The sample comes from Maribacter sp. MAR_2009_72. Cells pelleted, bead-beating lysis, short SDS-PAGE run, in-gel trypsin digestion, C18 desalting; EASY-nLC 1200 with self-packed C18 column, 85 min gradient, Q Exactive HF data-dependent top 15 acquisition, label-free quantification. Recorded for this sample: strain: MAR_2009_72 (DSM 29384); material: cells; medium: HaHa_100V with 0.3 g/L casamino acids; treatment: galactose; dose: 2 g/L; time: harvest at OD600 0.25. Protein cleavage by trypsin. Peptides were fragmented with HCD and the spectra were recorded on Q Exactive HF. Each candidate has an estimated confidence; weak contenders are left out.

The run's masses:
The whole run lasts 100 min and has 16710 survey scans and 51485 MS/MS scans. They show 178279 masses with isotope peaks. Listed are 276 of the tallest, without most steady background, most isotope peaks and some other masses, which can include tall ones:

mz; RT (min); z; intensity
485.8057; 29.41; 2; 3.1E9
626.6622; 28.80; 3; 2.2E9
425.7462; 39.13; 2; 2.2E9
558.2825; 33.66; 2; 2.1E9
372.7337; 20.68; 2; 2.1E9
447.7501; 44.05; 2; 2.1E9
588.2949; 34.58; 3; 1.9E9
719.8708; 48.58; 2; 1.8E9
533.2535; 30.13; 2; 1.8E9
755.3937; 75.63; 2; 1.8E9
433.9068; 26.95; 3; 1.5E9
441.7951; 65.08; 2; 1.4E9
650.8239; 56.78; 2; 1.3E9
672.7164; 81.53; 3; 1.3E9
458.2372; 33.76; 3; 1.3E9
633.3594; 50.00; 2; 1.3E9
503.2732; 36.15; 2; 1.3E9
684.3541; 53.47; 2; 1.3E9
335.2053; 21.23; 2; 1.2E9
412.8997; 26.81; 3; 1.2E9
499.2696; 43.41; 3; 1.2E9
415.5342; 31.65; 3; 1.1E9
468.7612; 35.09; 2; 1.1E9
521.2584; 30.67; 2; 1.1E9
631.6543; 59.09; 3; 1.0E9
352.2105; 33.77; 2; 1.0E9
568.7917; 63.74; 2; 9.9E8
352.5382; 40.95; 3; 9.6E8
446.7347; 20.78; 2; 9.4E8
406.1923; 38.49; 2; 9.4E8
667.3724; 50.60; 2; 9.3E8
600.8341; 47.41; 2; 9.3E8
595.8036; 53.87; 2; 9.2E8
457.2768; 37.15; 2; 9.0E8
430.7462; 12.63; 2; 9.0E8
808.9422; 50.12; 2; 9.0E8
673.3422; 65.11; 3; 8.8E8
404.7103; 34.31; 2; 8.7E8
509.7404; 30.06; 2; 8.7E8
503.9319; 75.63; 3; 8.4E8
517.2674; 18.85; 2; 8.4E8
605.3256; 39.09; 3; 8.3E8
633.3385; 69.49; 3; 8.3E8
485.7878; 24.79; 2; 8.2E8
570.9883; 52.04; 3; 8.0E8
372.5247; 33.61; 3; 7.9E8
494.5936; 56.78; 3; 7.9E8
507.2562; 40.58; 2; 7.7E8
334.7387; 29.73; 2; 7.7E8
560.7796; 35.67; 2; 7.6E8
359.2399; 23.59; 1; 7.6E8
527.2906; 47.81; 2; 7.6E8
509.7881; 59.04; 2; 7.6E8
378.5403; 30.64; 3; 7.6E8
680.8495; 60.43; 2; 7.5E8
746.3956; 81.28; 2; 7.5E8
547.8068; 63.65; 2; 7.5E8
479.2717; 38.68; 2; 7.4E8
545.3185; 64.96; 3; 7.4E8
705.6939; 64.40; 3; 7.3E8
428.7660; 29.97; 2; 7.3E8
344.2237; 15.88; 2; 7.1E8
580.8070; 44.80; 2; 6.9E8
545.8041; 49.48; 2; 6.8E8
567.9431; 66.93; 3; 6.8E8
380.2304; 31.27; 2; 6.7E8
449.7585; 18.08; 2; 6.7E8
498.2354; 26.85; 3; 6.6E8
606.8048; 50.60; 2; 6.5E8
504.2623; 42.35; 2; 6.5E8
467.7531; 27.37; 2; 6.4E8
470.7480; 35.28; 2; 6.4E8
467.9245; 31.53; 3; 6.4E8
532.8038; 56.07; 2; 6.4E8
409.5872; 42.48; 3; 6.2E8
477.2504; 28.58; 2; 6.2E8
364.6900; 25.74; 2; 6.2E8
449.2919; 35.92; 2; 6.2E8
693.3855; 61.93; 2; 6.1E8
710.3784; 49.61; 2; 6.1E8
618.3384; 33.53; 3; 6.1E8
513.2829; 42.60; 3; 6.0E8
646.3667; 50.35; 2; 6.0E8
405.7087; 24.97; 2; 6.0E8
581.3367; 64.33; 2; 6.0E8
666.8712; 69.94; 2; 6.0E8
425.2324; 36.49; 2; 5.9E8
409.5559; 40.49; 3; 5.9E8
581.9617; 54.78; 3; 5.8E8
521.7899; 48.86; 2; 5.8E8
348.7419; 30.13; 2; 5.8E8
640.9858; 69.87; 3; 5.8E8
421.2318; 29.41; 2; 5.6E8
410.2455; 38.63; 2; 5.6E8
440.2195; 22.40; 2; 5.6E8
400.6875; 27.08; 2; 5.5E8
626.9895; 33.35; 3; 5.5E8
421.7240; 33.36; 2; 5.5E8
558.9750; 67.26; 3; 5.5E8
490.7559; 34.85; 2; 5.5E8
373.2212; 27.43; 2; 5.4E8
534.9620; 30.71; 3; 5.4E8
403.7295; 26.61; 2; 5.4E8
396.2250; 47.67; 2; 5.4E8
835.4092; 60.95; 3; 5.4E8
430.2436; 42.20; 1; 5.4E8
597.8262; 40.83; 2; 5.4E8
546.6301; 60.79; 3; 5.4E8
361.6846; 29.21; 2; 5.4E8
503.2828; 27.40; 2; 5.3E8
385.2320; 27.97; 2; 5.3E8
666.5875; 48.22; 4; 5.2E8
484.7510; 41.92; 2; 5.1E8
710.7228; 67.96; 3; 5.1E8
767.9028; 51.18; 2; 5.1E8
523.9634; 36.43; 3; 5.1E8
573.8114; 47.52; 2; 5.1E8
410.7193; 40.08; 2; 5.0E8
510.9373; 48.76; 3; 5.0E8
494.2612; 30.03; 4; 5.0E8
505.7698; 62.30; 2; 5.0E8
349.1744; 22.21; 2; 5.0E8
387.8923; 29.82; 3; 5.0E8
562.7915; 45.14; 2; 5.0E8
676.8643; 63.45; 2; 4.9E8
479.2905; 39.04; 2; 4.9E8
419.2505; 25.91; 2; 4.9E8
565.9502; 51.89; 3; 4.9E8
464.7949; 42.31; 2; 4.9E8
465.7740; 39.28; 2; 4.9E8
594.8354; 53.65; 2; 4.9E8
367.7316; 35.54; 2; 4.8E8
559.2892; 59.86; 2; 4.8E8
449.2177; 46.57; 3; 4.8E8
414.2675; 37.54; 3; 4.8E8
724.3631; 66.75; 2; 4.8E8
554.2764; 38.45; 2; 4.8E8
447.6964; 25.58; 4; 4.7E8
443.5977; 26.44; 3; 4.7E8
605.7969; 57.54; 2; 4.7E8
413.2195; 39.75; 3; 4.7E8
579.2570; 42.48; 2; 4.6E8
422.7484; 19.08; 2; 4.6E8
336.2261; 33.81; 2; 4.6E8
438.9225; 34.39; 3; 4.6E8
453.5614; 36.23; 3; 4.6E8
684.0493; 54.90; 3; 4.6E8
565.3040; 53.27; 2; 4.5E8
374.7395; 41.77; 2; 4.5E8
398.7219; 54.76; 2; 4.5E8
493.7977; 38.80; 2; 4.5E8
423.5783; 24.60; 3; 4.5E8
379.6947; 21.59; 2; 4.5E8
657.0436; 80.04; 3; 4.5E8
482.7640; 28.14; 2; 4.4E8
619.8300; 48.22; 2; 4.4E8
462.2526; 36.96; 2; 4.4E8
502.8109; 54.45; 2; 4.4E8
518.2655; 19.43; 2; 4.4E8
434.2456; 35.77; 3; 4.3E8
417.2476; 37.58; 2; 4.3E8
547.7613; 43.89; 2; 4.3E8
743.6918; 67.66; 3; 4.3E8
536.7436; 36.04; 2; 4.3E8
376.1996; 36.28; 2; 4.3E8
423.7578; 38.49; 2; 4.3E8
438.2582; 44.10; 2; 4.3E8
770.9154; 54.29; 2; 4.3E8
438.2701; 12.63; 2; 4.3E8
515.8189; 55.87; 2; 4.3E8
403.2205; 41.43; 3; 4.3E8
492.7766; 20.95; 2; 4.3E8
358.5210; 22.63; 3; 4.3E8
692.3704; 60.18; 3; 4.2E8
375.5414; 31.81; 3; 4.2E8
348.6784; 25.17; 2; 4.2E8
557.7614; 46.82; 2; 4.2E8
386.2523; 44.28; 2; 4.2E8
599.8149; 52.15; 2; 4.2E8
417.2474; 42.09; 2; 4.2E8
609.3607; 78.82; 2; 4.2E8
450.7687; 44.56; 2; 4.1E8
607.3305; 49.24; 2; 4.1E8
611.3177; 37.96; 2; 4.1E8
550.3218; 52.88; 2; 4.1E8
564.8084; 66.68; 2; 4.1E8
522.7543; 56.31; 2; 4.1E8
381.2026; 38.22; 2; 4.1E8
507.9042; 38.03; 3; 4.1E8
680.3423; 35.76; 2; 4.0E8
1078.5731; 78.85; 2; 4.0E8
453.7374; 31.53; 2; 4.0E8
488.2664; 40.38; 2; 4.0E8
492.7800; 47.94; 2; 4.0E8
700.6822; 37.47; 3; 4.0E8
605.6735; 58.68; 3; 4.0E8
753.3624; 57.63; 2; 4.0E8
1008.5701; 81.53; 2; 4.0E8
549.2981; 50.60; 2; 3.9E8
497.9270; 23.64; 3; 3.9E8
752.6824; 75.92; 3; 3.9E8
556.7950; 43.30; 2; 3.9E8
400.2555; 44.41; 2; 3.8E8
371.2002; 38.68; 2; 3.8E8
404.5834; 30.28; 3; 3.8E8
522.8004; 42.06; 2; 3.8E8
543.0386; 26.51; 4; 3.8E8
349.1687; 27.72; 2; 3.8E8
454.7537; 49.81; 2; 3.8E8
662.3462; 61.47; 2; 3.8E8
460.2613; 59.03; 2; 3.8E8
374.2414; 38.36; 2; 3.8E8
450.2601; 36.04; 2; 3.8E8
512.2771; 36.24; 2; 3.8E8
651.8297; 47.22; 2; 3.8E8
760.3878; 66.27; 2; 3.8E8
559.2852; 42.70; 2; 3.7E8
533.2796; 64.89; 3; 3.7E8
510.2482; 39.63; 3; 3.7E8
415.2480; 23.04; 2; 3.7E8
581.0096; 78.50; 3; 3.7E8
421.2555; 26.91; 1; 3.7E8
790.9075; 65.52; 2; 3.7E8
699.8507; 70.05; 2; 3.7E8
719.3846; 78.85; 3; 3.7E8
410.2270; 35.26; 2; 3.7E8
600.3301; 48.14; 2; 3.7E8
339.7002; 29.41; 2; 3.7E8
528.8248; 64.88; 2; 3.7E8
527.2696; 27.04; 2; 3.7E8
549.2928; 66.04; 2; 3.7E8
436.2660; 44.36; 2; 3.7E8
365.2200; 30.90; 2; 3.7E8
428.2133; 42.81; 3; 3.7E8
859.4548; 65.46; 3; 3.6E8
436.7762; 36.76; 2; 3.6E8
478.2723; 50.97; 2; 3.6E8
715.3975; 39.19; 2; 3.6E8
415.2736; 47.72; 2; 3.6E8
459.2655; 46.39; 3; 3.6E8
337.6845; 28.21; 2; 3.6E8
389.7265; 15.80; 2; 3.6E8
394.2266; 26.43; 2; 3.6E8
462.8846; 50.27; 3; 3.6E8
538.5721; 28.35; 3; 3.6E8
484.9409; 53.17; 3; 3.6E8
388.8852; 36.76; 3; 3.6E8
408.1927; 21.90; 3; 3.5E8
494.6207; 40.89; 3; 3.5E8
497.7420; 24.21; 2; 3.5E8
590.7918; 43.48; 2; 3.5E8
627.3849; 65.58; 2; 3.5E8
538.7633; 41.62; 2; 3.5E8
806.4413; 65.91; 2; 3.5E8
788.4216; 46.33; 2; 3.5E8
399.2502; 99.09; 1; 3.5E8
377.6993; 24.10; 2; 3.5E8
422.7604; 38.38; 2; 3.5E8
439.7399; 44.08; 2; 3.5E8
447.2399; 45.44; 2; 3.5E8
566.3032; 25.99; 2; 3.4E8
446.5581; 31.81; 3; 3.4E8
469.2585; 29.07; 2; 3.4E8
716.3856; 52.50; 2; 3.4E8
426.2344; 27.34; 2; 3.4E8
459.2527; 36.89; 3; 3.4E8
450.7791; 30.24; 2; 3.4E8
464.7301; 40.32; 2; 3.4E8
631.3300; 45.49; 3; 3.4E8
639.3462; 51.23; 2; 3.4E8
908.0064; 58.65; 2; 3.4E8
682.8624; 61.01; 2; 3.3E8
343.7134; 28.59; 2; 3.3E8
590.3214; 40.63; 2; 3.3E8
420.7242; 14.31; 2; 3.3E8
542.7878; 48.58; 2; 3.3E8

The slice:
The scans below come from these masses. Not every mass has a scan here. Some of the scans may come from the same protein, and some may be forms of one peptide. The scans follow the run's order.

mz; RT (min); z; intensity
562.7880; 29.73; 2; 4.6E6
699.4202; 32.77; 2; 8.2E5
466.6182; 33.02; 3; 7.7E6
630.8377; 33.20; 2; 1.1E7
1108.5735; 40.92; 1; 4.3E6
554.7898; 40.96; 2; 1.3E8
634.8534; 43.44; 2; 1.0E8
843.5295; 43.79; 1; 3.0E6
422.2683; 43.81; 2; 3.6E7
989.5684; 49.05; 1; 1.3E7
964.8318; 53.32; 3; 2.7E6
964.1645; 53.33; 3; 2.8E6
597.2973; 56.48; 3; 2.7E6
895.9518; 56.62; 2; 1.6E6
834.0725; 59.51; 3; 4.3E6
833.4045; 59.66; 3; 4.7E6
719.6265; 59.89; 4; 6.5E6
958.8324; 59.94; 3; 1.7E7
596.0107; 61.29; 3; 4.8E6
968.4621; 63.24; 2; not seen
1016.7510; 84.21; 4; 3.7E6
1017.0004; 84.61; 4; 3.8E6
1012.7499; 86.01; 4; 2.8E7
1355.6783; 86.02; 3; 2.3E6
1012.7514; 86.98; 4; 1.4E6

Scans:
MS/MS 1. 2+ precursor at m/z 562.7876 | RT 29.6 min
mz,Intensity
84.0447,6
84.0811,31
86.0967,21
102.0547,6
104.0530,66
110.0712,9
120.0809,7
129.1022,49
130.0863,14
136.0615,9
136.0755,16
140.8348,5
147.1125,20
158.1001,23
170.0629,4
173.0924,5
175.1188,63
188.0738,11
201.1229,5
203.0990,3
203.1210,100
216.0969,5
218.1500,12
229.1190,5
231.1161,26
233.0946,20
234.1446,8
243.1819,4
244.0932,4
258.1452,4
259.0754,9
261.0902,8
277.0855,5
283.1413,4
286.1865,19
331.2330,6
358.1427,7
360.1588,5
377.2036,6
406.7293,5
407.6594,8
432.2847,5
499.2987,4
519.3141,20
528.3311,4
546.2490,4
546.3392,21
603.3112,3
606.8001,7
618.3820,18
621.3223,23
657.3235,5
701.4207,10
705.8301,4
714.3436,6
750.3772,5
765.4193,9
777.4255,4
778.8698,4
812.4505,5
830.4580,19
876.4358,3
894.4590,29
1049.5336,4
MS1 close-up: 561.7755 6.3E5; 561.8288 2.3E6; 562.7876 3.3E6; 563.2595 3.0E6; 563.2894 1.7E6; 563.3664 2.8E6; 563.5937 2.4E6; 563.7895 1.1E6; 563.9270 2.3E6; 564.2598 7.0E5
Fragment annotation: y1 147.1125, y2 218.1500, y3 331.2330, y4 432.2847, y5 519.3141, y6 618.3820, y7 765.4193, y8 894.4590, b2 231.1161, b3 360.1588, y1-H2O 129.1022, y1-NH3 130.0863, y2-NH3 201.1229, y7-CH4SO 701.4207, y8-CH4SO 830.4580, a2 203.1210, VE internal 229.1190, EM(ox)-H2O internal 259.0754, EM(ox) internal 277.0855, E-H2O immonium 84.0447, K-NH3 immonium 84.0811, L/I immonium 86.0967, E immonium 102.0547, M immonium 104.0530
Match: MVEM(ox)VSTIAK, 0.99

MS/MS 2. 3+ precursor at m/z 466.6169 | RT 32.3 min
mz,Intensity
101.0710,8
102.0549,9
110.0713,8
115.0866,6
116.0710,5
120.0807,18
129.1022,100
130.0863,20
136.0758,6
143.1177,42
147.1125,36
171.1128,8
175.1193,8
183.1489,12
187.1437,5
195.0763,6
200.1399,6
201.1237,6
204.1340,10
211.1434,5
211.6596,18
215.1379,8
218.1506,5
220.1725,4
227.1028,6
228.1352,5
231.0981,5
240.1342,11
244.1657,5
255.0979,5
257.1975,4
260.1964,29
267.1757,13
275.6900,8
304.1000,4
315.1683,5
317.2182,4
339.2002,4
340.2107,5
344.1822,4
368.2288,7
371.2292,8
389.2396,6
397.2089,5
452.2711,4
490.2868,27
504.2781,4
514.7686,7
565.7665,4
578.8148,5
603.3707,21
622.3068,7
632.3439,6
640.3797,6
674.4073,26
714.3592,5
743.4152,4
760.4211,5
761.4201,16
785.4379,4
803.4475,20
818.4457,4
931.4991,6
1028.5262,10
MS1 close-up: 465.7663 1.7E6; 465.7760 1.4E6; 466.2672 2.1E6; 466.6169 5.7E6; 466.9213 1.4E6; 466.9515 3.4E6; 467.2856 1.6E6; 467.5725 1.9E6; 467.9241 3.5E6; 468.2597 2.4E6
Fragment annotation: y1 147.1125, y2 260.1964, y3 389.2396, y4 490.2868, y5 603.3707, y6 674.4073, y7 803.4475, b2 257.1975, b2^2 129.1022, y1-NH3 130.0863, y3-H2O 371.2292, y7-H2O 785.4379, PI-CO internal 183.1489, LT-CO internal 187.1437, PI internal 211.1434, LT internal 215.1379, TE internal 231.0981, PIQ internal 339.2002, LTE internal 344.1822, Q immonium 101.0710, E immonium 102.0549
Match: KKPIQEALTELK, 0.99

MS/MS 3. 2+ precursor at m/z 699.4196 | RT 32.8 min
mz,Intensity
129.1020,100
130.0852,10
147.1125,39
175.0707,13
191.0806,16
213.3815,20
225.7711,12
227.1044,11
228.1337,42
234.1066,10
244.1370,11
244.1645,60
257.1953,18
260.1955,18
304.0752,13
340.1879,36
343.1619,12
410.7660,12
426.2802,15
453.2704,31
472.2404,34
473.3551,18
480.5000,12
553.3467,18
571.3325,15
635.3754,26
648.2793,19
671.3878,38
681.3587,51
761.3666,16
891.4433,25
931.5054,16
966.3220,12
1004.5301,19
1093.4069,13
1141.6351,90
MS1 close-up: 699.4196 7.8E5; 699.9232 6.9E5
Same neutral mass as scan 2, at another charge and at about the same time. Shared peaks include that scan's b2, y1 and y2.
Fragment annotation: y1 147.1125, y2 260.1955, y8 931.5054, y10 1141.6351, y10^2 571.3325, y11^2 635.3754, b2 257.1953, y1-H2O 129.1020, y1-NH3 130.0852
Match: KKPIQEALTELK, 0.90

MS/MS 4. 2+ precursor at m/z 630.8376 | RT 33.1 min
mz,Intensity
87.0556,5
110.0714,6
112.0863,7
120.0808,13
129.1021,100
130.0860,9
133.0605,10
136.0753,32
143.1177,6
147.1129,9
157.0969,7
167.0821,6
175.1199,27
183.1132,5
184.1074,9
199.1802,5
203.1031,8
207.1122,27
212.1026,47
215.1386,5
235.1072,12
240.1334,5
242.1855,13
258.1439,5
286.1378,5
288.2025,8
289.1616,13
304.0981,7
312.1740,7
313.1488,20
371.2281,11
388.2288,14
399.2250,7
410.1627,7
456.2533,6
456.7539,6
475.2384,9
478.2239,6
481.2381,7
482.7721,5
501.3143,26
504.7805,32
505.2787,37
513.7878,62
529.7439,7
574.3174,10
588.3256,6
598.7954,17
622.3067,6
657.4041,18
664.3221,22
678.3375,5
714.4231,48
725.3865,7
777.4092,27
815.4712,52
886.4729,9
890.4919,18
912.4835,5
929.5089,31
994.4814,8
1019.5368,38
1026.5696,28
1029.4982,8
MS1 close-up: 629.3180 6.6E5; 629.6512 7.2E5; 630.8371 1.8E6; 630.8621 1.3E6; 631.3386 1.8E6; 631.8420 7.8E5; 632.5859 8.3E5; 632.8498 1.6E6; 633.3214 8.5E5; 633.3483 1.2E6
Fragment annotation: y1 175.1199, y2 289.1616, y3 388.2288, y4 501.3143, y6 657.4041, y7 714.4231, y8 815.4712, y9 929.5089, y10 1026.5696, y10^2 513.7878, b2 235.1072, y9-NH3 912.4835, y9-H2O^2 456.2533, y10-H2O^2 504.7805, y10-NH3^2 505.2787, a2 207.1122, GV-CO internal 129.1021, GV internal 157.0969, PN-CO internal 184.1074, PN internal 212.1026, PNT internal 313.1488, N immonium 87.0556, R-NH3 immonium 112.0863, Y immonium 136.0753, y9-H2O^2+i 456.7539
Match: YAPNTGGVLVNR, 0.99

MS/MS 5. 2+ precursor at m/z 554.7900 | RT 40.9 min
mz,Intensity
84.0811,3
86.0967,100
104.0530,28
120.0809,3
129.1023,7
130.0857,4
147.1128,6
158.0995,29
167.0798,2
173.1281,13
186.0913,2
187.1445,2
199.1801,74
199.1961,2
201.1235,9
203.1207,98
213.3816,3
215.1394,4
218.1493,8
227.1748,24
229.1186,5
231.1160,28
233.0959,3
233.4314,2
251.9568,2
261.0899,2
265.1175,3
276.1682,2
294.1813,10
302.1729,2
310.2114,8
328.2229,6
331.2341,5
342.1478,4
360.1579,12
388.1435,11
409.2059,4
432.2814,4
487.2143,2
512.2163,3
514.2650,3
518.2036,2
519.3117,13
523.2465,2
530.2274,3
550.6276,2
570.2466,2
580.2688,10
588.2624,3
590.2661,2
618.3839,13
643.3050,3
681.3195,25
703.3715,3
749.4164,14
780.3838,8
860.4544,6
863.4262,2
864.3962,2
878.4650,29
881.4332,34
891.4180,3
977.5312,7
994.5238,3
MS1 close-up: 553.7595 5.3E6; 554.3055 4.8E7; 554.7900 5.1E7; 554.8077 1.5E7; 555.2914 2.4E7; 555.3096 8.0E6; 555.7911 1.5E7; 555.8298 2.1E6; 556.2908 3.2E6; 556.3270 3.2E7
Relative to scan 1, this peptide measures about 16.00 Da lighter. The peaks in common include scan 1's b2, b3, y1, y2, y3, y4, y5 and y6. Moved by the same mass: scan 1's y7 to 749.4164, y8 to 878.4650.
Fragment annotation: y1 147.1128, y2 218.1493, y3 331.2341, y4 432.2814, y5 519.3117, y6 618.3839, y7 749.4164, y8 878.4650, y9 977.5312, b2 231.1160, b3 360.1579, b5 590.2661, y1-H2O 129.1023, y1-NH3 130.0857, y2-NH3 201.1235, y8-H2O 860.4544, b3-H2O 342.1478, a2 203.1207, TI-CO internal 187.1445, TI internal 215.1394, VE internal 229.1186, EM-CO internal 233.0959, EM internal 261.0899, STI internal 302.1729, K-NH3 immonium 84.0811, L/I immonium 86.0967, M immonium 104.0530
Match: MVEMVSTIAK, 0.99

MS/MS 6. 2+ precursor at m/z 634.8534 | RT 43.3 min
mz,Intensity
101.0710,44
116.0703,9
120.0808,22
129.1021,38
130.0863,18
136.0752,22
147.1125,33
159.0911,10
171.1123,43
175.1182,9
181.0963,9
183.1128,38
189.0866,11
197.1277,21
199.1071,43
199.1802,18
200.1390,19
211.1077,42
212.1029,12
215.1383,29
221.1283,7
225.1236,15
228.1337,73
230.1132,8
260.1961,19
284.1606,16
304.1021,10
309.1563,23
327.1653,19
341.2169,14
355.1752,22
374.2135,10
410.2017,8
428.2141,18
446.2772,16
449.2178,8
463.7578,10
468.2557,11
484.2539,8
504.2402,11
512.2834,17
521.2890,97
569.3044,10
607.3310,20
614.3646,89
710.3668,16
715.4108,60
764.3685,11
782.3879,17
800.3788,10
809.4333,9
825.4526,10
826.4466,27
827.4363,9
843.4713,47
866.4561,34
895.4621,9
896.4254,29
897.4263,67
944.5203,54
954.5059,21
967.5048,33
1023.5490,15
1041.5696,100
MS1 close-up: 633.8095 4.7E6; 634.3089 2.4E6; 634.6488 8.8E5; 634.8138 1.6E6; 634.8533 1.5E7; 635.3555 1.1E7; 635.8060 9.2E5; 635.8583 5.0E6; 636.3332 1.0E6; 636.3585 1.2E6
Fragment annotation: y1 147.1125, y2 260.1961, y3 446.2772, y5 614.3646, y6 715.4108, y7 843.4713, y8 944.5203, y9 1041.5696, y9^2 521.2890, b2 228.1337, y1-H2O 129.1021, y1-NH3 130.0863, y7-H2O 825.4526, y7-NH3 826.4466, y8-H2O^2 463.7578, y9-H2O^2 512.2834, y10-H2O^2 569.3044, b2-NH3 211.1077, a2 200.1390, PT-CO internal 171.1123, PT-H2O internal 181.0963, PT internal 199.1071, NP internal 212.1029, TQ internal 230.1132, PTQ-H2O internal 309.1563, PTQ internal 327.1653, PAW internal 355.1752, PTQT internal 428.2141, PAWI internal 468.2557, Q immonium 101.0710, W immonium 159.0911
Match: INPTQTPAWIK, 0.99

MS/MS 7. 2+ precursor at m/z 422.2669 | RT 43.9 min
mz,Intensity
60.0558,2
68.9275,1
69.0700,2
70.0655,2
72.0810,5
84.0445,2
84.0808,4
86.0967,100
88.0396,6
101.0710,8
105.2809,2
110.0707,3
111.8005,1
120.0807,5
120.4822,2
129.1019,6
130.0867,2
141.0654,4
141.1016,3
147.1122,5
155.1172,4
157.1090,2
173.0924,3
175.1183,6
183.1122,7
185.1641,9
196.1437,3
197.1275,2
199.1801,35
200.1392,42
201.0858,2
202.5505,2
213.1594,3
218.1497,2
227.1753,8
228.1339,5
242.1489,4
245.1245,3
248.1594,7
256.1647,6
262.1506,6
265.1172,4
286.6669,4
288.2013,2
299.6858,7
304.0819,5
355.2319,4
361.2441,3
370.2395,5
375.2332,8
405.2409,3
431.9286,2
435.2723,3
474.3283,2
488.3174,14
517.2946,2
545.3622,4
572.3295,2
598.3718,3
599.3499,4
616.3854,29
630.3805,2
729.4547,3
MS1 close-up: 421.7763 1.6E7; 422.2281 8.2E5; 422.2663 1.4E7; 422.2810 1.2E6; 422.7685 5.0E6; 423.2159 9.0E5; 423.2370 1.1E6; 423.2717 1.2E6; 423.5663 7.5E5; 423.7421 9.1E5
Fragment annotation: y1 147.1122, y2 248.1594, y3 361.2441, y4 474.3283, y5 545.3622, b2 228.1339, y1-H2O 129.1019, y1-NH3 130.0867, a2 200.1392, IAA internal 256.1647, K-NH3 immonium 84.0808, L/I immonium 86.0967
Match: NIAALLTK, 0.85
Probable second peptide in the scan: ILQILSR, charge 2, m/z 421.78; its peaks: y1 175.1183, b2 227.1753, y2 262.1506, b3 355.2319, y3 375.2332, y4 488.3174, y6 729.4547

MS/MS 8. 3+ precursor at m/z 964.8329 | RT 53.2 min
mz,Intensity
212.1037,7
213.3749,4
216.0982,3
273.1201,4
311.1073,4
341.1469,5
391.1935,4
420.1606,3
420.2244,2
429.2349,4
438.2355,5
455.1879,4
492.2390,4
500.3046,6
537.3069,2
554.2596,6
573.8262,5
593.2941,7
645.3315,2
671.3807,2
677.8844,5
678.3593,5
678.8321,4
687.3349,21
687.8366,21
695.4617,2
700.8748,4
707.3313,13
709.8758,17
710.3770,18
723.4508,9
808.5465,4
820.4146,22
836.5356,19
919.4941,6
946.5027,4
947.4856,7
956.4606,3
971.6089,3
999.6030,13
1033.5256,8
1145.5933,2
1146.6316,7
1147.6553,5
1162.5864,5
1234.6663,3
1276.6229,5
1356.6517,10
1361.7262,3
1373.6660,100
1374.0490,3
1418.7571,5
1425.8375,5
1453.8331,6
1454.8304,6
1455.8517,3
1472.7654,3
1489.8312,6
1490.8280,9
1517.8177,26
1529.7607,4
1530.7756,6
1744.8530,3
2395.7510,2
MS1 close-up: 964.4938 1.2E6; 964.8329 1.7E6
Fragment annotation: y3 391.1935, y4 492.2390, y5 593.2941, y6 707.3313, y7 820.4146, y8 919.4941, y9 1033.5256, y10 1162.5864, y11 1276.6229, y12 1373.6660, y12^2 687.3349, y14 1529.7607, y16 1744.8530, b7 723.4508, b8 836.5356, b9 999.6030, b9^2 500.3046, b10 1146.6316, b10^2 573.8262, b12 1361.7262, b13 1418.7571, b13^2 709.8758, b14 1517.8177, y12-NH3 1356.6517, y12-NH3^2 678.8321, b13-H2O^2 700.8748, a7 695.4617, a8 808.5465, a9 971.6089, a14 1489.8312, PN internal 212.1037, SQ internal 216.0982, SQG internal 273.1201, YM(ox) internal 311.1073, PNE internal 341.1469, PNEN internal 455.1879, PNENV internal 554.2596, y12^2+i 687.8366, b13^2+i 710.3770, a14+i 1490.8280, y14+i 1530.7756
Match: RPLLGSVIYM(ox)SQGVPNENVINTTSER with an M+2 precursor, 0.99

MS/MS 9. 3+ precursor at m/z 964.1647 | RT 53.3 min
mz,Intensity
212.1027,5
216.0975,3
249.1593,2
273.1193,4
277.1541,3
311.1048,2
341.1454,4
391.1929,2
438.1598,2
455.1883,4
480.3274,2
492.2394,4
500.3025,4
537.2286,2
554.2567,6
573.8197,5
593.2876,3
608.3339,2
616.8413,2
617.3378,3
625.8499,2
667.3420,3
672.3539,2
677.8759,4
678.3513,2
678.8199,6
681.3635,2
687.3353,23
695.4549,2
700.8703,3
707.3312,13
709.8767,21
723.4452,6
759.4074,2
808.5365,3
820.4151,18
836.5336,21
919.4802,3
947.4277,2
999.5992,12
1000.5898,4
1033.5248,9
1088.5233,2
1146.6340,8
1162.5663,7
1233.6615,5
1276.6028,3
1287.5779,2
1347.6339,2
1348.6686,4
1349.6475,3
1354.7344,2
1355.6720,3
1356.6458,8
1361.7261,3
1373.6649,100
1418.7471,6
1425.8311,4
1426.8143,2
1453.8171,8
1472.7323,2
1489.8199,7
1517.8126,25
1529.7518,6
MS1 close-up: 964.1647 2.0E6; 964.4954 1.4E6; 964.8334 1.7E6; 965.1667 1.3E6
Fragment annotation: y3 391.1929, y4 492.2394, y5 593.2876, y6 707.3312, y7 820.4151, y8 919.4802, y9 1033.5248, y10 1162.5663, y11 1276.6028, y12 1373.6649, y12^2 687.3353, y13 1472.7323, y14 1529.7518, b4 480.3274, b7 723.4452, b8 836.5336, b9 999.5992, b9^2 500.3025, b10 1146.6340, b10^2 573.8197, b11 1233.6615, b11^2 617.3378, b12 1361.7261, b12^2 681.3635, b13 1418.7471, b13^2 709.8767, b14 1517.8126, b14^2 759.4074, y12-NH3 1356.6458, y12-NH3^2 678.8199, b11-H2O^2 608.3339, b12-H2O^2 672.3539, b13-H2O^2 700.8703, b14-CH4SO 1453.8171, a7 695.4549, a8 808.5365, a14 1489.8199, PN internal 212.1027, SQ internal 216.0975, IY-CO internal 249.1593, SQG internal 273.1193, IY internal 277.1541, YM(ox) internal 311.1048, PNE internal 341.1454, PNEN internal 455.1883, PNENV internal 554.2567, PNENVI internal 667.3420
Match: RPLLGSVIYM(ox)SQGVPNENVINTTSER, 0.99

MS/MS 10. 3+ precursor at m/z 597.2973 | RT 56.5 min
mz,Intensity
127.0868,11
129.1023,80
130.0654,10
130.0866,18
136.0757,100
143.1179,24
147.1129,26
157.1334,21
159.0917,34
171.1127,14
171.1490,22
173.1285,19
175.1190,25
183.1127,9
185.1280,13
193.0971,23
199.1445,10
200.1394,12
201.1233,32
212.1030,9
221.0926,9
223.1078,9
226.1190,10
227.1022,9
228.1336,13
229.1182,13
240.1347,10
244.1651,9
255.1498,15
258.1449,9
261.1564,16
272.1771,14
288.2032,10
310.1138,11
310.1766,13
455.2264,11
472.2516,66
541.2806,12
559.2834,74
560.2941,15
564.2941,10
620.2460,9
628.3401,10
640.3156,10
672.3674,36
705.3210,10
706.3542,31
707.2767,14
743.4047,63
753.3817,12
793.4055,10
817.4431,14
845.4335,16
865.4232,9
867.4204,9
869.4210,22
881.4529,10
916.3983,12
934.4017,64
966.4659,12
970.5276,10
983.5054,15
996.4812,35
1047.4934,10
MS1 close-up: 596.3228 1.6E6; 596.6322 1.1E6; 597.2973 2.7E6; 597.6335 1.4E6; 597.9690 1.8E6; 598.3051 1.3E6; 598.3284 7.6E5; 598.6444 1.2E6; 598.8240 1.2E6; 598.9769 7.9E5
Fragment annotation: y1 147.1129, y2 261.1564, y4 472.2516, y5 559.2834, y6 672.3674, y7 743.4047, y10 970.5276, b3 310.1138, b5 620.2460, b6 707.2767, b9 934.4017, b10 1047.4934, y1-H2O 129.1023, y1-NH3 130.0866, y4-NH3 455.2264, b9-H2O 916.3983, LG-CO internal 143.1179, IA-CO internal 157.1334, LG internal 171.1127, SL-CO internal 173.1285, SL-H2O internal 183.1127, IA internal 185.1280, SL internal 201.1233, PN internal 212.1030, LGG internal 228.1336, SLG-H2O internal 240.1347, SLG internal 258.1449, Y immonium 136.0757
Match: GHDYFSLGGIAISPNNK, 0.90

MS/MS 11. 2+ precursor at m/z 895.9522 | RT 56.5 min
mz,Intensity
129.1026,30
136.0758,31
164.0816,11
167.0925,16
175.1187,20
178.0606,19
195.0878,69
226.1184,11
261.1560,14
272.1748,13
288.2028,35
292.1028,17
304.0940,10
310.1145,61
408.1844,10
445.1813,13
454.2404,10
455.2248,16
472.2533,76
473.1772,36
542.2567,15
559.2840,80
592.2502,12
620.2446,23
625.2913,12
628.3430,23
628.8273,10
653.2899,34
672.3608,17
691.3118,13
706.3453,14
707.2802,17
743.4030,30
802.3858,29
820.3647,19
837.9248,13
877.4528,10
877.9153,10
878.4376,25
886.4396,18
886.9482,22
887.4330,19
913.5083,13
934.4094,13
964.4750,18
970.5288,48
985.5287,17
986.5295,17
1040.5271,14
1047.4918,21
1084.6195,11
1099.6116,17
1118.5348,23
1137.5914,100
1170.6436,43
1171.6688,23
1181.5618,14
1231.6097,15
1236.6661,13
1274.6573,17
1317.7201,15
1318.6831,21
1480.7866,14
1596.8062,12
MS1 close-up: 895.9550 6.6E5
Fragment annotation: y2 261.1560, y4 472.2533, y5 559.2840, y6 672.3608, y7 743.4030, y9 913.5083, y10 970.5288, y12 1170.6436, y13 1317.7201, y14 1480.7866, b2 195.0878, b3 310.1145, b4 473.1772, b5 620.2446, b6 707.2802, b7 820.3647, b9 934.4094, b10 1047.4918, b11 1118.5348, b12 1231.6097, y1-H2O 129.1026, y4-H2O 454.2404, y4-NH3 455.2248, y5-NH3 542.2567, b3-H2O 292.1028, a2 167.0925, a4 445.1813, a5 592.2502, parent-H2O^2 886.4396, parent-NH3^2 886.9482, Y immonium 136.0758
Match: GHDYFSLGGIAISPNNK with an M+1 precursor, 0.99

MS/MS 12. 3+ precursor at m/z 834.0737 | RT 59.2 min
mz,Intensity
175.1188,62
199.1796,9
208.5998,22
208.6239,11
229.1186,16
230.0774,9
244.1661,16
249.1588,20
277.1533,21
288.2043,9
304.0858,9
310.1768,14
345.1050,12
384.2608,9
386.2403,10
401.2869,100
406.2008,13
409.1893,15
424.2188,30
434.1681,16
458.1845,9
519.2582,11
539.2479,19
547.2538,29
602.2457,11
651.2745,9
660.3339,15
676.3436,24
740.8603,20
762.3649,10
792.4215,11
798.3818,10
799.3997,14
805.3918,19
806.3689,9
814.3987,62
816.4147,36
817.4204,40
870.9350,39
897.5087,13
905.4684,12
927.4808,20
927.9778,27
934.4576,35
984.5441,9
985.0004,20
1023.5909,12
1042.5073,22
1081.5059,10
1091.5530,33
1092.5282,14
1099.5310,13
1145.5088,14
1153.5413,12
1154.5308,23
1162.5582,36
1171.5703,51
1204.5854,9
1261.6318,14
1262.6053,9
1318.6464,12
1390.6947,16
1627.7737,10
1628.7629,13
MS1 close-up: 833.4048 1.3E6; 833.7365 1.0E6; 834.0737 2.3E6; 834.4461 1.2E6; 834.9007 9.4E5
Fragment annotation: y2 310.1768, y3 424.2188, y4 539.2479, y9 934.4576, y12^2 676.3436, y13^2 740.8603, y14 1627.7737, y14^2 814.3987, y15^2 870.9350, y16^2 927.4808, y17^2 985.0004, y18^2 1042.5073, y19^2 1099.5310, y20^3 762.3649, y21^2 1171.5703, y14-H2O^2 805.3918, y21-H2O^2 1162.5582, NDD internal 345.1050, y16^2+i 927.9778
Match: GVGSNDDLIFENRFPAGAVDNYK with an M+2 precursor, 0.99

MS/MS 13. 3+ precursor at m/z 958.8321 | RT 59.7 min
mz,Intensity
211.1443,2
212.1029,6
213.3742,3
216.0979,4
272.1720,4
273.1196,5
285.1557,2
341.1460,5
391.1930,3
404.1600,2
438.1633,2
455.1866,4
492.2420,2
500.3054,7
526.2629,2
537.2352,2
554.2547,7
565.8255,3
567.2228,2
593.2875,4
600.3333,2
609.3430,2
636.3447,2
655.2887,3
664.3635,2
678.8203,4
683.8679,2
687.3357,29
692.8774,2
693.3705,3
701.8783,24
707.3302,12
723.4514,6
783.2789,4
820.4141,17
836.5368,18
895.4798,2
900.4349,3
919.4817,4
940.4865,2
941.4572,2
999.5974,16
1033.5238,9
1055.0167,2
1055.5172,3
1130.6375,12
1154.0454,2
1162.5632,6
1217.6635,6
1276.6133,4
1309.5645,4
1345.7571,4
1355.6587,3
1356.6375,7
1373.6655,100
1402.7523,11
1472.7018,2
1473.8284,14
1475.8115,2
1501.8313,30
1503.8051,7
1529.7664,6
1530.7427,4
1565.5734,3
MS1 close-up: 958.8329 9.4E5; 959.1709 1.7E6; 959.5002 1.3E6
Against scan 9, the neutral mass is about 16.00 Da lighter. Shared peaks include scan 9's y7, y8, y9, y10, y11, y12, y12^2 and y14. Shifted by that mass, divided by the ion's charge: that scan's b10 to 1130.6375, b10^2 to 565.8255, b11 to 1217.6635, b11^2 to 609.3430, b13 to 1402.7523.
Fragment annotation: y3 391.1930, y4 492.2420, y5 593.2875, y6 707.3302, y7 820.4141, y8 919.4817, y9 1033.5238, y10 1162.5632, y11 1276.6133, y12 1373.6655, y12^2 687.3357, y14 1529.7664, b7 723.4514, b8 836.5368, b9 999.5974, b9^2 500.3054, b10 1130.6375, b10^2 565.8255, b11 1217.6635, b11^2 609.3430, b13 1402.7523, b13^2 701.8783, b14 1501.8313, y12-H2O 1355.6587, y12-NH3 1356.6375, y12-NH3^2 678.8203, b11-H2O^2 600.3333, b12-H2O^2 664.3635, b13-H2O^2 692.8774, b13-NH3^2 693.3705, a14 1473.8284, PL internal 211.1443, PN internal 212.1029, SQ internal 216.0979, SQG internal 273.1196, QGV internal 285.1557, PNE internal 341.1460, MSQG internal 404.1600, PNEN internal 455.1866, PNENV internal 554.2547
Match: RPLLGSVIYMSQGVPNENVINTTSER, 0.99

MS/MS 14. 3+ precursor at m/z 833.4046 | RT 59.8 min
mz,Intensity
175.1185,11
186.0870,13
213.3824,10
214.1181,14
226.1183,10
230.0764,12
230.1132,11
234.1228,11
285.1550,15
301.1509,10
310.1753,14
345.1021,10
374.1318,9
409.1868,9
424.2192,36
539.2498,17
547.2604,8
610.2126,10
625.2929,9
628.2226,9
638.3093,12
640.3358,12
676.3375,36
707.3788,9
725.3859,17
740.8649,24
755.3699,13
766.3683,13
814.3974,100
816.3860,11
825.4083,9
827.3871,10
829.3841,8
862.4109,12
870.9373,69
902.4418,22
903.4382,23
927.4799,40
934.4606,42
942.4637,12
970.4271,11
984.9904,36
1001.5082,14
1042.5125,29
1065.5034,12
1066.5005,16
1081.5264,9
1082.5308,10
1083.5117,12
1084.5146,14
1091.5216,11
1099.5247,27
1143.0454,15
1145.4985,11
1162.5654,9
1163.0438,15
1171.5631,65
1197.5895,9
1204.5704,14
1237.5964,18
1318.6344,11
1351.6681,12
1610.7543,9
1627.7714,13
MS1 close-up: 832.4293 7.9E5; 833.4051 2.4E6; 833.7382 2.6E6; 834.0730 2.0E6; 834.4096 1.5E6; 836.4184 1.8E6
Fragment annotation: y2 310.1753, y3 424.2192, y4 539.2498, y5 638.3093, y7 766.3683, y9 934.4606, y10 1081.5264, y12 1351.6681, y12^2 676.3375, y13^2 740.8649, y14 1627.7714, y14^2 814.3974, y15^2 870.9373, y16^2 927.4799, y17^2 984.9904, y18^2 1042.5125, y19^2 1099.5247, y20^2 1143.0454, y21^2 1171.5631, b3 214.1181, b4 301.1509, y14-NH3 1610.7543, y15-NH3^2 862.4109, y21-H2O^2 1162.5654, y21-NH3^2 1163.0438, b7-NH3 628.2226, parent-H2O^3 827.3871, PAG internal 226.1183, ND internal 230.0764, NDD internal 345.1021, GSND internal 374.1318, FENR internal 547.2604, y10+i 1082.5308
Match: GVGSNDDLIFENRFPAGAVDNYK, 0.99

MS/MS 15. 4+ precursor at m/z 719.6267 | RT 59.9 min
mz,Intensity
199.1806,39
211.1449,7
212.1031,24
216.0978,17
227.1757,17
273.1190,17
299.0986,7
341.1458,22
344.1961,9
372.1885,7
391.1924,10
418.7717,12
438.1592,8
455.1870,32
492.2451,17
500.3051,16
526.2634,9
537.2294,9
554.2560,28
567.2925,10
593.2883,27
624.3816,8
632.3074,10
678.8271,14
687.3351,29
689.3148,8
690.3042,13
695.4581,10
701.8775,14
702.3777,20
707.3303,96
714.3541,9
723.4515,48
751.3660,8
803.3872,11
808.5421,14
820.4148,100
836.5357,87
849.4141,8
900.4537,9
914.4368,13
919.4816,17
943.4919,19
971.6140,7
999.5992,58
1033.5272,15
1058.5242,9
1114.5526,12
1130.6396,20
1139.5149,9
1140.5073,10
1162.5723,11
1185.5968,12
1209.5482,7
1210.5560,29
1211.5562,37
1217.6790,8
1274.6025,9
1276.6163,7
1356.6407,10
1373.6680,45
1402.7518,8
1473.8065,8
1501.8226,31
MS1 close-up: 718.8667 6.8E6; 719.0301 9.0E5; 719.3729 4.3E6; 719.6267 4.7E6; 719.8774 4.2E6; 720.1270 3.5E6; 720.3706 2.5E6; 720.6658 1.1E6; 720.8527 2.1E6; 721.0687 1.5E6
Fragment annotation: y3 391.1924, y4 492.2451, y5 593.2883, y6 707.3303, y7 820.4148, y8 919.4816, y9 1033.5272, y10 1162.5723, y11 1276.6163, y12 1373.6680, y12^2 687.3351, b6 624.3816, b7 723.4515, b8 836.5357, b8^2 418.7717, b9 999.5992, b9^2 500.3051, b10 1130.6396, b11 1217.6790, b13 1402.7518, b13^2 701.8775, b14 1501.8226, y6-H2O 689.3148, y6-NH3 690.3042, y7-NH3 803.3872, y12-NH3 1356.6407, y12-NH3^2 678.8271, a7 695.4581, a8 808.5421, LL-CO internal 199.1806, PL internal 211.1449, PN internal 212.1031, SQ internal 216.0978, LL internal 227.1757, SQG internal 273.1190, PNE internal 341.1458, SQGV internal 372.1885, PNEN internal 455.1870, PNENV internal 554.2560, b13^2+i 702.3777
Match: RPLLGSVIYMSQGVPNENVINTTSER with an M+1 precursor, 0.99

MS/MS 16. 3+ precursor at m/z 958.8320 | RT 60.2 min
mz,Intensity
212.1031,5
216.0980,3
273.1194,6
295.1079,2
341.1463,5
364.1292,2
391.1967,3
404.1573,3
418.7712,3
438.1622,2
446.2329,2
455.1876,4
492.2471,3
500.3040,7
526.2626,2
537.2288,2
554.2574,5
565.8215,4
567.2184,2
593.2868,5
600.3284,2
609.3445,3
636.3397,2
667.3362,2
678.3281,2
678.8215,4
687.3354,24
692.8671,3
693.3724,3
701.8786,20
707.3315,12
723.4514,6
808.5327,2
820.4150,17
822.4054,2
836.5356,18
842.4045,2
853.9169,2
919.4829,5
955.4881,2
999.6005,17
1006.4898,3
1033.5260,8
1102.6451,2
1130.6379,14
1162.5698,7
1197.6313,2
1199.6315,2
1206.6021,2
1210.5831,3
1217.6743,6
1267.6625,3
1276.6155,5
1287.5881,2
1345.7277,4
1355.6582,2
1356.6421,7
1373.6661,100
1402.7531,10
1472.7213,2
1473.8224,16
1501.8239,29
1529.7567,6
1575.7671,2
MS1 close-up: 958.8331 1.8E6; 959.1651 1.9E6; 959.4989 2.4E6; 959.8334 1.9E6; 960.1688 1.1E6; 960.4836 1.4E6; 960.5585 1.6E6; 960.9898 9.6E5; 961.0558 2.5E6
Same precursor as scan 13. Recurring here: scan 13's y7, y8, y9, y10, y11, y12, y12^2 and y14.
Fragment annotation: y3 391.1967, y4 492.2471, y5 593.2868, y6 707.3315, y7 820.4150, y8 919.4829, y9 1033.5260, y10 1162.5698, y11 1276.6155, y12 1373.6661, y12^2 687.3354, y13 1472.7213, y14 1529.7567, b7 723.4514, b8 836.5356, b8^2 418.7712, b9 999.6005, b9^2 500.3040, b10 1130.6379, b10^2 565.8215, b11 1217.6743, b11^2 609.3445, b12 1345.7277, b13 1402.7531, b13^2 701.8786, b14 1501.8239, y12-H2O 1355.6582, y12-NH3 1356.6421, y12-H2O^2 678.3281, y12-NH3^2 678.8215, b11-H2O^2 600.3284, b13-H2O^2 692.8671, b13-NH3^2 693.3724, a10 1102.6451, a14 1473.8224, PN internal 212.1031, SQ internal 216.0980, SQG internal 273.1194, PNE internal 341.1463, MSQG internal 404.1573, PNEN internal 455.1876, PNENV internal 554.2574, PNENVI internal 667.3362
Match: RPLLGSVIYMSQGVPNENVINTTSER, 0.99

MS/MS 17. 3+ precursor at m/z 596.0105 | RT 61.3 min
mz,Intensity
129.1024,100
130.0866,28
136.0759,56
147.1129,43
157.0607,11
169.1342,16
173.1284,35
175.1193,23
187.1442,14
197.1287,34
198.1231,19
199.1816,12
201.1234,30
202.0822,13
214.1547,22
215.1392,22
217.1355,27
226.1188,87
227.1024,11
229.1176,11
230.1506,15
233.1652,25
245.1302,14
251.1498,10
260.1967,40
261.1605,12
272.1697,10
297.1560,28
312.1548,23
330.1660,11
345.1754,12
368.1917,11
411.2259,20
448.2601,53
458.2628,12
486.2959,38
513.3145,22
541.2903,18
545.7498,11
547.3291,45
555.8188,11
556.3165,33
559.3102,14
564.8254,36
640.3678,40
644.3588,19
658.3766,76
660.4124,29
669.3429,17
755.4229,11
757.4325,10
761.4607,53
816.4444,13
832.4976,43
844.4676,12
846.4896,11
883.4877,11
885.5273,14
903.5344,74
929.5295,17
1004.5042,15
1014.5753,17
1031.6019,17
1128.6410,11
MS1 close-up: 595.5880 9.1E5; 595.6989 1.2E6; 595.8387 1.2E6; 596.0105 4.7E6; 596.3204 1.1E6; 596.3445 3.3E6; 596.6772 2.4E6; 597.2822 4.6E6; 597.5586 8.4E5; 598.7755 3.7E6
Fragment annotation: y1 147.1129, y2 260.1967, y4 448.2601, y5 547.3291, y6 660.4124, y7 761.4607, y8 832.4976, y9 903.5344, y10 1031.6019, y11 1128.6410, y11^2 564.8254, b2 230.1506, b3 345.1754, b4 458.2628, b5 559.3102, b6 658.3766, b7 755.4229, b8 883.4877, y1-H2O 129.1024, y1-NH3 130.0866, y9-H2O 885.5273, y10-NH3 1014.5753, y11-H2O^2 555.8188, y11-NH3^2 556.3165, b6-H2O 640.3678, VP-CO internal 169.1342, TV-CO internal 173.1284, LT-CO internal 187.1442, VP internal 197.1287, PQ-CO internal 198.1231, TV internal 201.1234, LT internal 215.1392, ML-CO internal 217.1355, PQ internal 226.1188, DL internal 229.1176, ML internal 245.1302, PQA internal 297.1560, DLT-H2O internal 312.1548, DLT internal 330.1660, PQAA internal 368.1917
Match: TKDLTVPQAATLVGMLK, 0.99

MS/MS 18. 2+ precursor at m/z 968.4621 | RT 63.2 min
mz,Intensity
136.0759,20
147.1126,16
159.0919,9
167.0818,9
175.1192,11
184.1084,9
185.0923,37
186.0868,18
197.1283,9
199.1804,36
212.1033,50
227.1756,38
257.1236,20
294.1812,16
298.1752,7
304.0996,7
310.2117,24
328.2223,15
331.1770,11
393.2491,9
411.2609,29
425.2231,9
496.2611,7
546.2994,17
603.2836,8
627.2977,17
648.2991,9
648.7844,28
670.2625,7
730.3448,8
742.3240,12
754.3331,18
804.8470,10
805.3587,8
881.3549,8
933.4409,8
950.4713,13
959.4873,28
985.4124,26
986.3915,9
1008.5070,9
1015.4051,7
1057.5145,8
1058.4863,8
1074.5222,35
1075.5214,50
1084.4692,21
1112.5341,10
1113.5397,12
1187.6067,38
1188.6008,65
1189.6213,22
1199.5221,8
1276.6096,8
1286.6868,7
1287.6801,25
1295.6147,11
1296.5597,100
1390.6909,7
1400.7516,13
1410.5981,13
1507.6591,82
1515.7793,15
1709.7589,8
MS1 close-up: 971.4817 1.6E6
Fragment annotation: y1 147.1126, y2 294.1812, y3 425.2231, y4 496.2611, y5 627.2977, y6 742.3240, y8 985.4124, y9 1084.4692, y10 1199.5221, y11 1296.5597, y11^2 648.7844, y12 1410.5981, y13 1507.6591, y13^2 754.3331, y14^2 804.8470, y15 1709.7589, b2 227.1756, b3 328.2223, b3-H2O 310.2117, b4-H2O 411.2609, a2 199.1804, PN-CO internal 184.1084, PN internal 212.1033
Match: LLTTPNPDVNEDMAMFK, 0.99

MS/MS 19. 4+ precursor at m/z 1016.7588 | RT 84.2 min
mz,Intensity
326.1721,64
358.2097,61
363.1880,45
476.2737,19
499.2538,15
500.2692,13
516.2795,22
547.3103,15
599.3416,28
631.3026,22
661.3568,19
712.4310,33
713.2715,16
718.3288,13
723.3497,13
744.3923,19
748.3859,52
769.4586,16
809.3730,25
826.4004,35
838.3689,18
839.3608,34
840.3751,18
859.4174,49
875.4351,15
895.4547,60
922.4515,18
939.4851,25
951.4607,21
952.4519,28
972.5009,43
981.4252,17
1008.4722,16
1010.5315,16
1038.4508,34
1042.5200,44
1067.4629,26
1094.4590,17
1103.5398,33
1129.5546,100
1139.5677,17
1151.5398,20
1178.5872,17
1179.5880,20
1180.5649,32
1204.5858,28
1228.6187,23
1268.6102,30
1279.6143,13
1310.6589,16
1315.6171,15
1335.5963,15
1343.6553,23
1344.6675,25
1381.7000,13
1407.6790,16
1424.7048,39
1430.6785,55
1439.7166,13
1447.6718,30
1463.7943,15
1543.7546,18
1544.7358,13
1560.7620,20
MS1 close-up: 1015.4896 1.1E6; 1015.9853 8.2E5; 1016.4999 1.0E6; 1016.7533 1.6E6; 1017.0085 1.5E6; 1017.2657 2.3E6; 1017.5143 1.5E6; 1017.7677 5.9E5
Fragment annotation: y3 358.2097, y5 516.2795, y6 631.3026, y7 744.3923, y8 859.4174, y9 972.5009, y10 1103.5398, y11 1204.5858, y13 1447.6718, y14 1560.7620, b5 499.2538, b8 826.4004, b9 939.4851, b10 1010.5315, b11 1139.5677, b12 1268.6102, b13 1381.7000, y12-NH3 1315.6171, y14-NH3 1543.7546, b8-NH3 809.3730, b9-NH3 922.4515
Match: AVDNVNNVIAEEILGM(ox)SVFDQNLLDQTMIDLDGTPNK with an M+2 precursor, 0.80 or AVDNVNNVIAEEILGM(ox)SVFDQN(deam)LLDQTMIDLDGTPNK with an M+1 precursor, 0.05
The extra dalton could be deamidation or an isotope peak.

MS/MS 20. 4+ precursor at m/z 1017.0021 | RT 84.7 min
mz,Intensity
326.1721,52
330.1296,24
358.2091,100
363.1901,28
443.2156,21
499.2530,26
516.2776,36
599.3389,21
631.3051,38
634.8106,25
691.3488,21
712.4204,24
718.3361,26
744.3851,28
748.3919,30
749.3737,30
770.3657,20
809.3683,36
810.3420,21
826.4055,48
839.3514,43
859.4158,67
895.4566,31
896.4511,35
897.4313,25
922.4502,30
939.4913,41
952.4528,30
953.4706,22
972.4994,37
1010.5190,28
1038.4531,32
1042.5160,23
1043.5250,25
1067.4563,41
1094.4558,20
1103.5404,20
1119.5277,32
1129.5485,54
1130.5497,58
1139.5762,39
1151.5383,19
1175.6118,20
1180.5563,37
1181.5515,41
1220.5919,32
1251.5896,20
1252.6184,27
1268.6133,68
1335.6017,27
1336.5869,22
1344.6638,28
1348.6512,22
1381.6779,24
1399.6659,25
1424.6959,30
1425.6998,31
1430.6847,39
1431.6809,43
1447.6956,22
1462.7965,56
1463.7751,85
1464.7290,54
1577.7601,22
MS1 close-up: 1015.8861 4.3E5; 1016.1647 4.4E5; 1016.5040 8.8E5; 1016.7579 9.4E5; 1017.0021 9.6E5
Fragment annotation: y3 358.2091, y5 516.2776, y6 631.3051, y7 744.3851, y8 859.4158, y9 972.4994, y10 1119.5277, y11 1220.5919, y12 1348.6512, b5 499.2530, b8 826.4055, b9 939.4913, b10 1010.5190, b11 1139.5762, b12 1268.6133, b13 1381.6779, y13-CH4SO 1399.6659, y21-H2O^2 1181.5515, b8-NH3 809.3683, b9-NH3 922.4502, b12-NH3 1251.5896, AEE internal 330.1296, IAEE internal 443.2156
Match: AVDNVNNVIAEEILGMSVFDQNLLDQTM(ox)IDLDGTPNK with an M+3 precursor, 0.75 or AVDNVNNVIAEEILGM(ox)SVFDQNLLDQTMIDLDGTPNK with an M+3 precursor, 0.05
Positional isomers that this scan does not fully resolve.

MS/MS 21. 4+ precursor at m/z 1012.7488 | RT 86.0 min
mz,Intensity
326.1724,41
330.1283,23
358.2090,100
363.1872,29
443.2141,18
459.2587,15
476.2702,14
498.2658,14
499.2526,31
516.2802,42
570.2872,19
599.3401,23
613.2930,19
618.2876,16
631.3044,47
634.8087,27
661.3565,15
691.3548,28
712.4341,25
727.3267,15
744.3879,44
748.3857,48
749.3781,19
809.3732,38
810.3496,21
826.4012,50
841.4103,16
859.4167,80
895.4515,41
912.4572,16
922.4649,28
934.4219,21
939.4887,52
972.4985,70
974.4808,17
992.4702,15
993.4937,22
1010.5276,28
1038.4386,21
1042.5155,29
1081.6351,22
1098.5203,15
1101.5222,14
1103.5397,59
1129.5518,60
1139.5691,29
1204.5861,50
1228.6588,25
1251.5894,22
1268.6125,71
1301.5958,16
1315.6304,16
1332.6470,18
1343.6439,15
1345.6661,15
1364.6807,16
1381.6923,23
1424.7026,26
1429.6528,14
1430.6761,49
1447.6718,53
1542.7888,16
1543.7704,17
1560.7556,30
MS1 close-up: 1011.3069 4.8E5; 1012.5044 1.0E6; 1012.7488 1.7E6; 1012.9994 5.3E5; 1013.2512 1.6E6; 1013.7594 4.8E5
Fragment annotation: y3 358.2090, y4 459.2587, y5 516.2802, y6 631.3044, y7 744.3879, y8 859.4167, y9 972.4985, y10 1103.5397, y11 1204.5861, y12 1332.6470, y13 1447.6718, y14 1560.7556, b5 499.2526, b6 613.2930, b8 826.4012, b9 939.4887, b10 1010.5276, b11 1139.5691, b12 1268.6125, b13 1381.6923, y5-H2O 498.2658, y8-H2O 841.4103, y12-NH3 1315.6304, y13-H2O 1429.6528, b8-NH3 809.3732, b9-NH3 922.4649, b10-NH3 993.4937, b12-NH3 1251.5894, b13-NH3 1364.6807, AEE internal 330.1283, IAEE internal 443.2141
Match: AVDNVNNVIAEEILGMSVFDQNLLDQTMIDLDGTPNK with an M+2 precursor, 0.75 or AVDNVNNVIAEEILGMSVFDQN(deam)LLDQTMIDLDGTPNK with an M+1 precursor, 0.15
The extra dalton could be deamidation or an isotope peak.

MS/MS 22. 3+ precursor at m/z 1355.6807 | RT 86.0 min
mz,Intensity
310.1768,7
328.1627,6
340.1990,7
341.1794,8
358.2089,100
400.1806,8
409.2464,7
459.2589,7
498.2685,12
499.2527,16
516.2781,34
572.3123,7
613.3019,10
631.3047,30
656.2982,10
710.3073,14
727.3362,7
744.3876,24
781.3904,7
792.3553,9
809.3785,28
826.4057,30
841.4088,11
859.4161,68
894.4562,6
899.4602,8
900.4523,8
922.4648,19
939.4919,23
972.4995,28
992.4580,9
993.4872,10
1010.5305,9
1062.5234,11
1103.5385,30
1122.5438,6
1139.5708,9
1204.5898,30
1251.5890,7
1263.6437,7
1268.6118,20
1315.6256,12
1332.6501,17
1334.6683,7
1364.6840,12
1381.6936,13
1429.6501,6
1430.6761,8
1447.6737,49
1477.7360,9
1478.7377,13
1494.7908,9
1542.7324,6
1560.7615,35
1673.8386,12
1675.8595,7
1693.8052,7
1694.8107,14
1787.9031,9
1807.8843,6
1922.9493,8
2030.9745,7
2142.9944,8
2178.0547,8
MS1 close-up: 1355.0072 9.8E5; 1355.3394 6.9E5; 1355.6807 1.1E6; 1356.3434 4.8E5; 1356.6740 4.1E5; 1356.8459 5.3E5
Fragment annotation: y3 358.2089, y4 459.2589, y5 516.2781, y6 631.3047, y7 744.3876, y8 859.4161, y9 972.4995, y10 1103.5385, y11 1204.5898, y12 1332.6501, y13 1447.6737, y14 1560.7615, y15 1673.8386, y16 1787.9031, y16^2 894.4562, y18 2030.9745, y19 2178.0547, b4 400.1806, b5 499.2527, b6 613.3019, b7 727.3362, b8 826.4057, b9 939.4919, b10 1010.5305, b11 1139.5708, b12 1268.6118, b13 1381.6936, b14 1494.7908, y3-H2O 340.1990, y3-NH3 341.1794, y5-H2O 498.2685, y8-H2O 841.4088, y12-NH3 1315.6256, y13-H2O 1429.6501, y14-H2O 1542.7324, b7-NH3 710.3073, b8-NH3 809.3785, b9-NH3 922.4648, b11-NH3 1122.5438, b12-NH3 1251.5890, b13-NH3 1364.6840, NVN internal 328.1627
Match: AVDNVNNVIAEEILGM(ox)SVFDQNLLDQTMIDLDGTPNK with an M+3 precursor, 0.90

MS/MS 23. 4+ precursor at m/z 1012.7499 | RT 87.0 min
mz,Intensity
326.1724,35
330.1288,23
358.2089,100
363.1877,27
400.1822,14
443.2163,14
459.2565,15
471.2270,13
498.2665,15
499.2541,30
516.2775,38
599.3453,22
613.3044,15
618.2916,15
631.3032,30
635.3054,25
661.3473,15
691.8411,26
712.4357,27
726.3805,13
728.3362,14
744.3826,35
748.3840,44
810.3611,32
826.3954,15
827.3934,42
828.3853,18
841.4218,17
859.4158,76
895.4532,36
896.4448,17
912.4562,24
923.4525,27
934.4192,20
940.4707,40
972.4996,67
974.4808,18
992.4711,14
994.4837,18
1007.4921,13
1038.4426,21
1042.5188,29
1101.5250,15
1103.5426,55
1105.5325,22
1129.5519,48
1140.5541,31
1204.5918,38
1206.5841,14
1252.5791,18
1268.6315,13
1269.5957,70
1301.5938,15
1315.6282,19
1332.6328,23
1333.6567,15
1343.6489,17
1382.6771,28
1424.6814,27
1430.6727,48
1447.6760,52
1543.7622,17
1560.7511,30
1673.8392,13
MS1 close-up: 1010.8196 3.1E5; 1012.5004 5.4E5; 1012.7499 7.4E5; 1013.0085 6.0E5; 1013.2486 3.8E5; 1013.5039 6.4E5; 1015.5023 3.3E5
Fragment annotation: y3 358.2089, y4 459.2565, y5 516.2775, y6 631.3032, y7 744.3826, y8 859.4158, y9 972.4996, y10 1103.5426, y11 1204.5918, y12 1332.6328, y13 1447.6760, y14 1560.7511, y15 1673.8392, b4 400.1822, b5 499.2541, b8 827.3934, b9 940.4707, b11 1140.5541, b12 1269.5957, b13 1382.6771, y5-H2O 498.2665, y7-H2O 726.3805, y12-NH3 1315.6282, b8-NH3 810.3611, b9-NH3 923.4525, b10-NH3 994.4837, b12-NH3 1252.5791, AEE internal 330.1288, IAEE internal 443.2163
Match: AVDNVN(deam)NVIAEEILGMSVFDQNLLDQTMIDLDGTPNK with an M+1 precursor, 0.50 or AVDNVNN(deam)VIAEEILGMSVFDQNLLDQTMIDLDGTPNK with an M+1 precursor, 0.35

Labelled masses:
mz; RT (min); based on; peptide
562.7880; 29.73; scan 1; MVEM(ox)VSTIAK
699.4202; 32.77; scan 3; KKPIQEALTELK
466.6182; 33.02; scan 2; KKPIQEALTELK
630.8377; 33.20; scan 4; YAPNTGGVLVNR
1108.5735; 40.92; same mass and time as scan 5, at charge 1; MVEMVSTIAK
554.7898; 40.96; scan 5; MVEMVSTIAK
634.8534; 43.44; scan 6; INPTQTPAWIK
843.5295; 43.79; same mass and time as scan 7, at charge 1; NIAALLTK
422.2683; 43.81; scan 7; NIAALLTK
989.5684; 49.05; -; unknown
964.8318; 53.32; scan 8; RPLLGSVIYM(ox)SQGVPNENVINTTSER with an M+2 precursor
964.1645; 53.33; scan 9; RPLLGSVIYM(ox)SQGVPNENVINTTSER
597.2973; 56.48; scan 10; GHDYFSLGGIAISPNNK
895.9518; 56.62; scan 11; GHDYFSLGGIAISPNNK with an M+1 precursor
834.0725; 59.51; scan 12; GVGSNDDLIFENRFPAGAVDNYK with an M+2 precursor
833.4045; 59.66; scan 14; GVGSNDDLIFENRFPAGAVDNYK
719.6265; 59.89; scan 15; RPLLGSVIYMSQGVPNENVINTTSER with an M+1 precursor
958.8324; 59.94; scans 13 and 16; RPLLGSVIYMSQGVPNENVINTTSER
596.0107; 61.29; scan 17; TKDLTVPQAATLVGMLK
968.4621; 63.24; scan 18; LLTTPNPDVNEDMAMFK
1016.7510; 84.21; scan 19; AVDNVNNVIAEEILGM(ox)SVFDQNLLDQTMIDLDGTPNK with an M+2 precursor (uncertain)
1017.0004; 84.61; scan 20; AVDNVNNVIAEEILGMSVFDQNLLDQTM(ox)IDLDGTPNK with an M+3 precursor (site uncertain)
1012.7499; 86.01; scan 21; AVDNVNNVIAEEILGMSVFDQNLLDQTMIDLDGTPNK with an M+2 precursor (uncertain)
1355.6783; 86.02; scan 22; AVDNVNNVIAEEILGM(ox)SVFDQNLLDQTMIDLDGTPNK with an M+3 precursor
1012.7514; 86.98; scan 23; AVDNVN(deam)NVIAEEILGMSVFDQNLLDQTMIDLDGTPNK with an M+1 precursor (uncertain)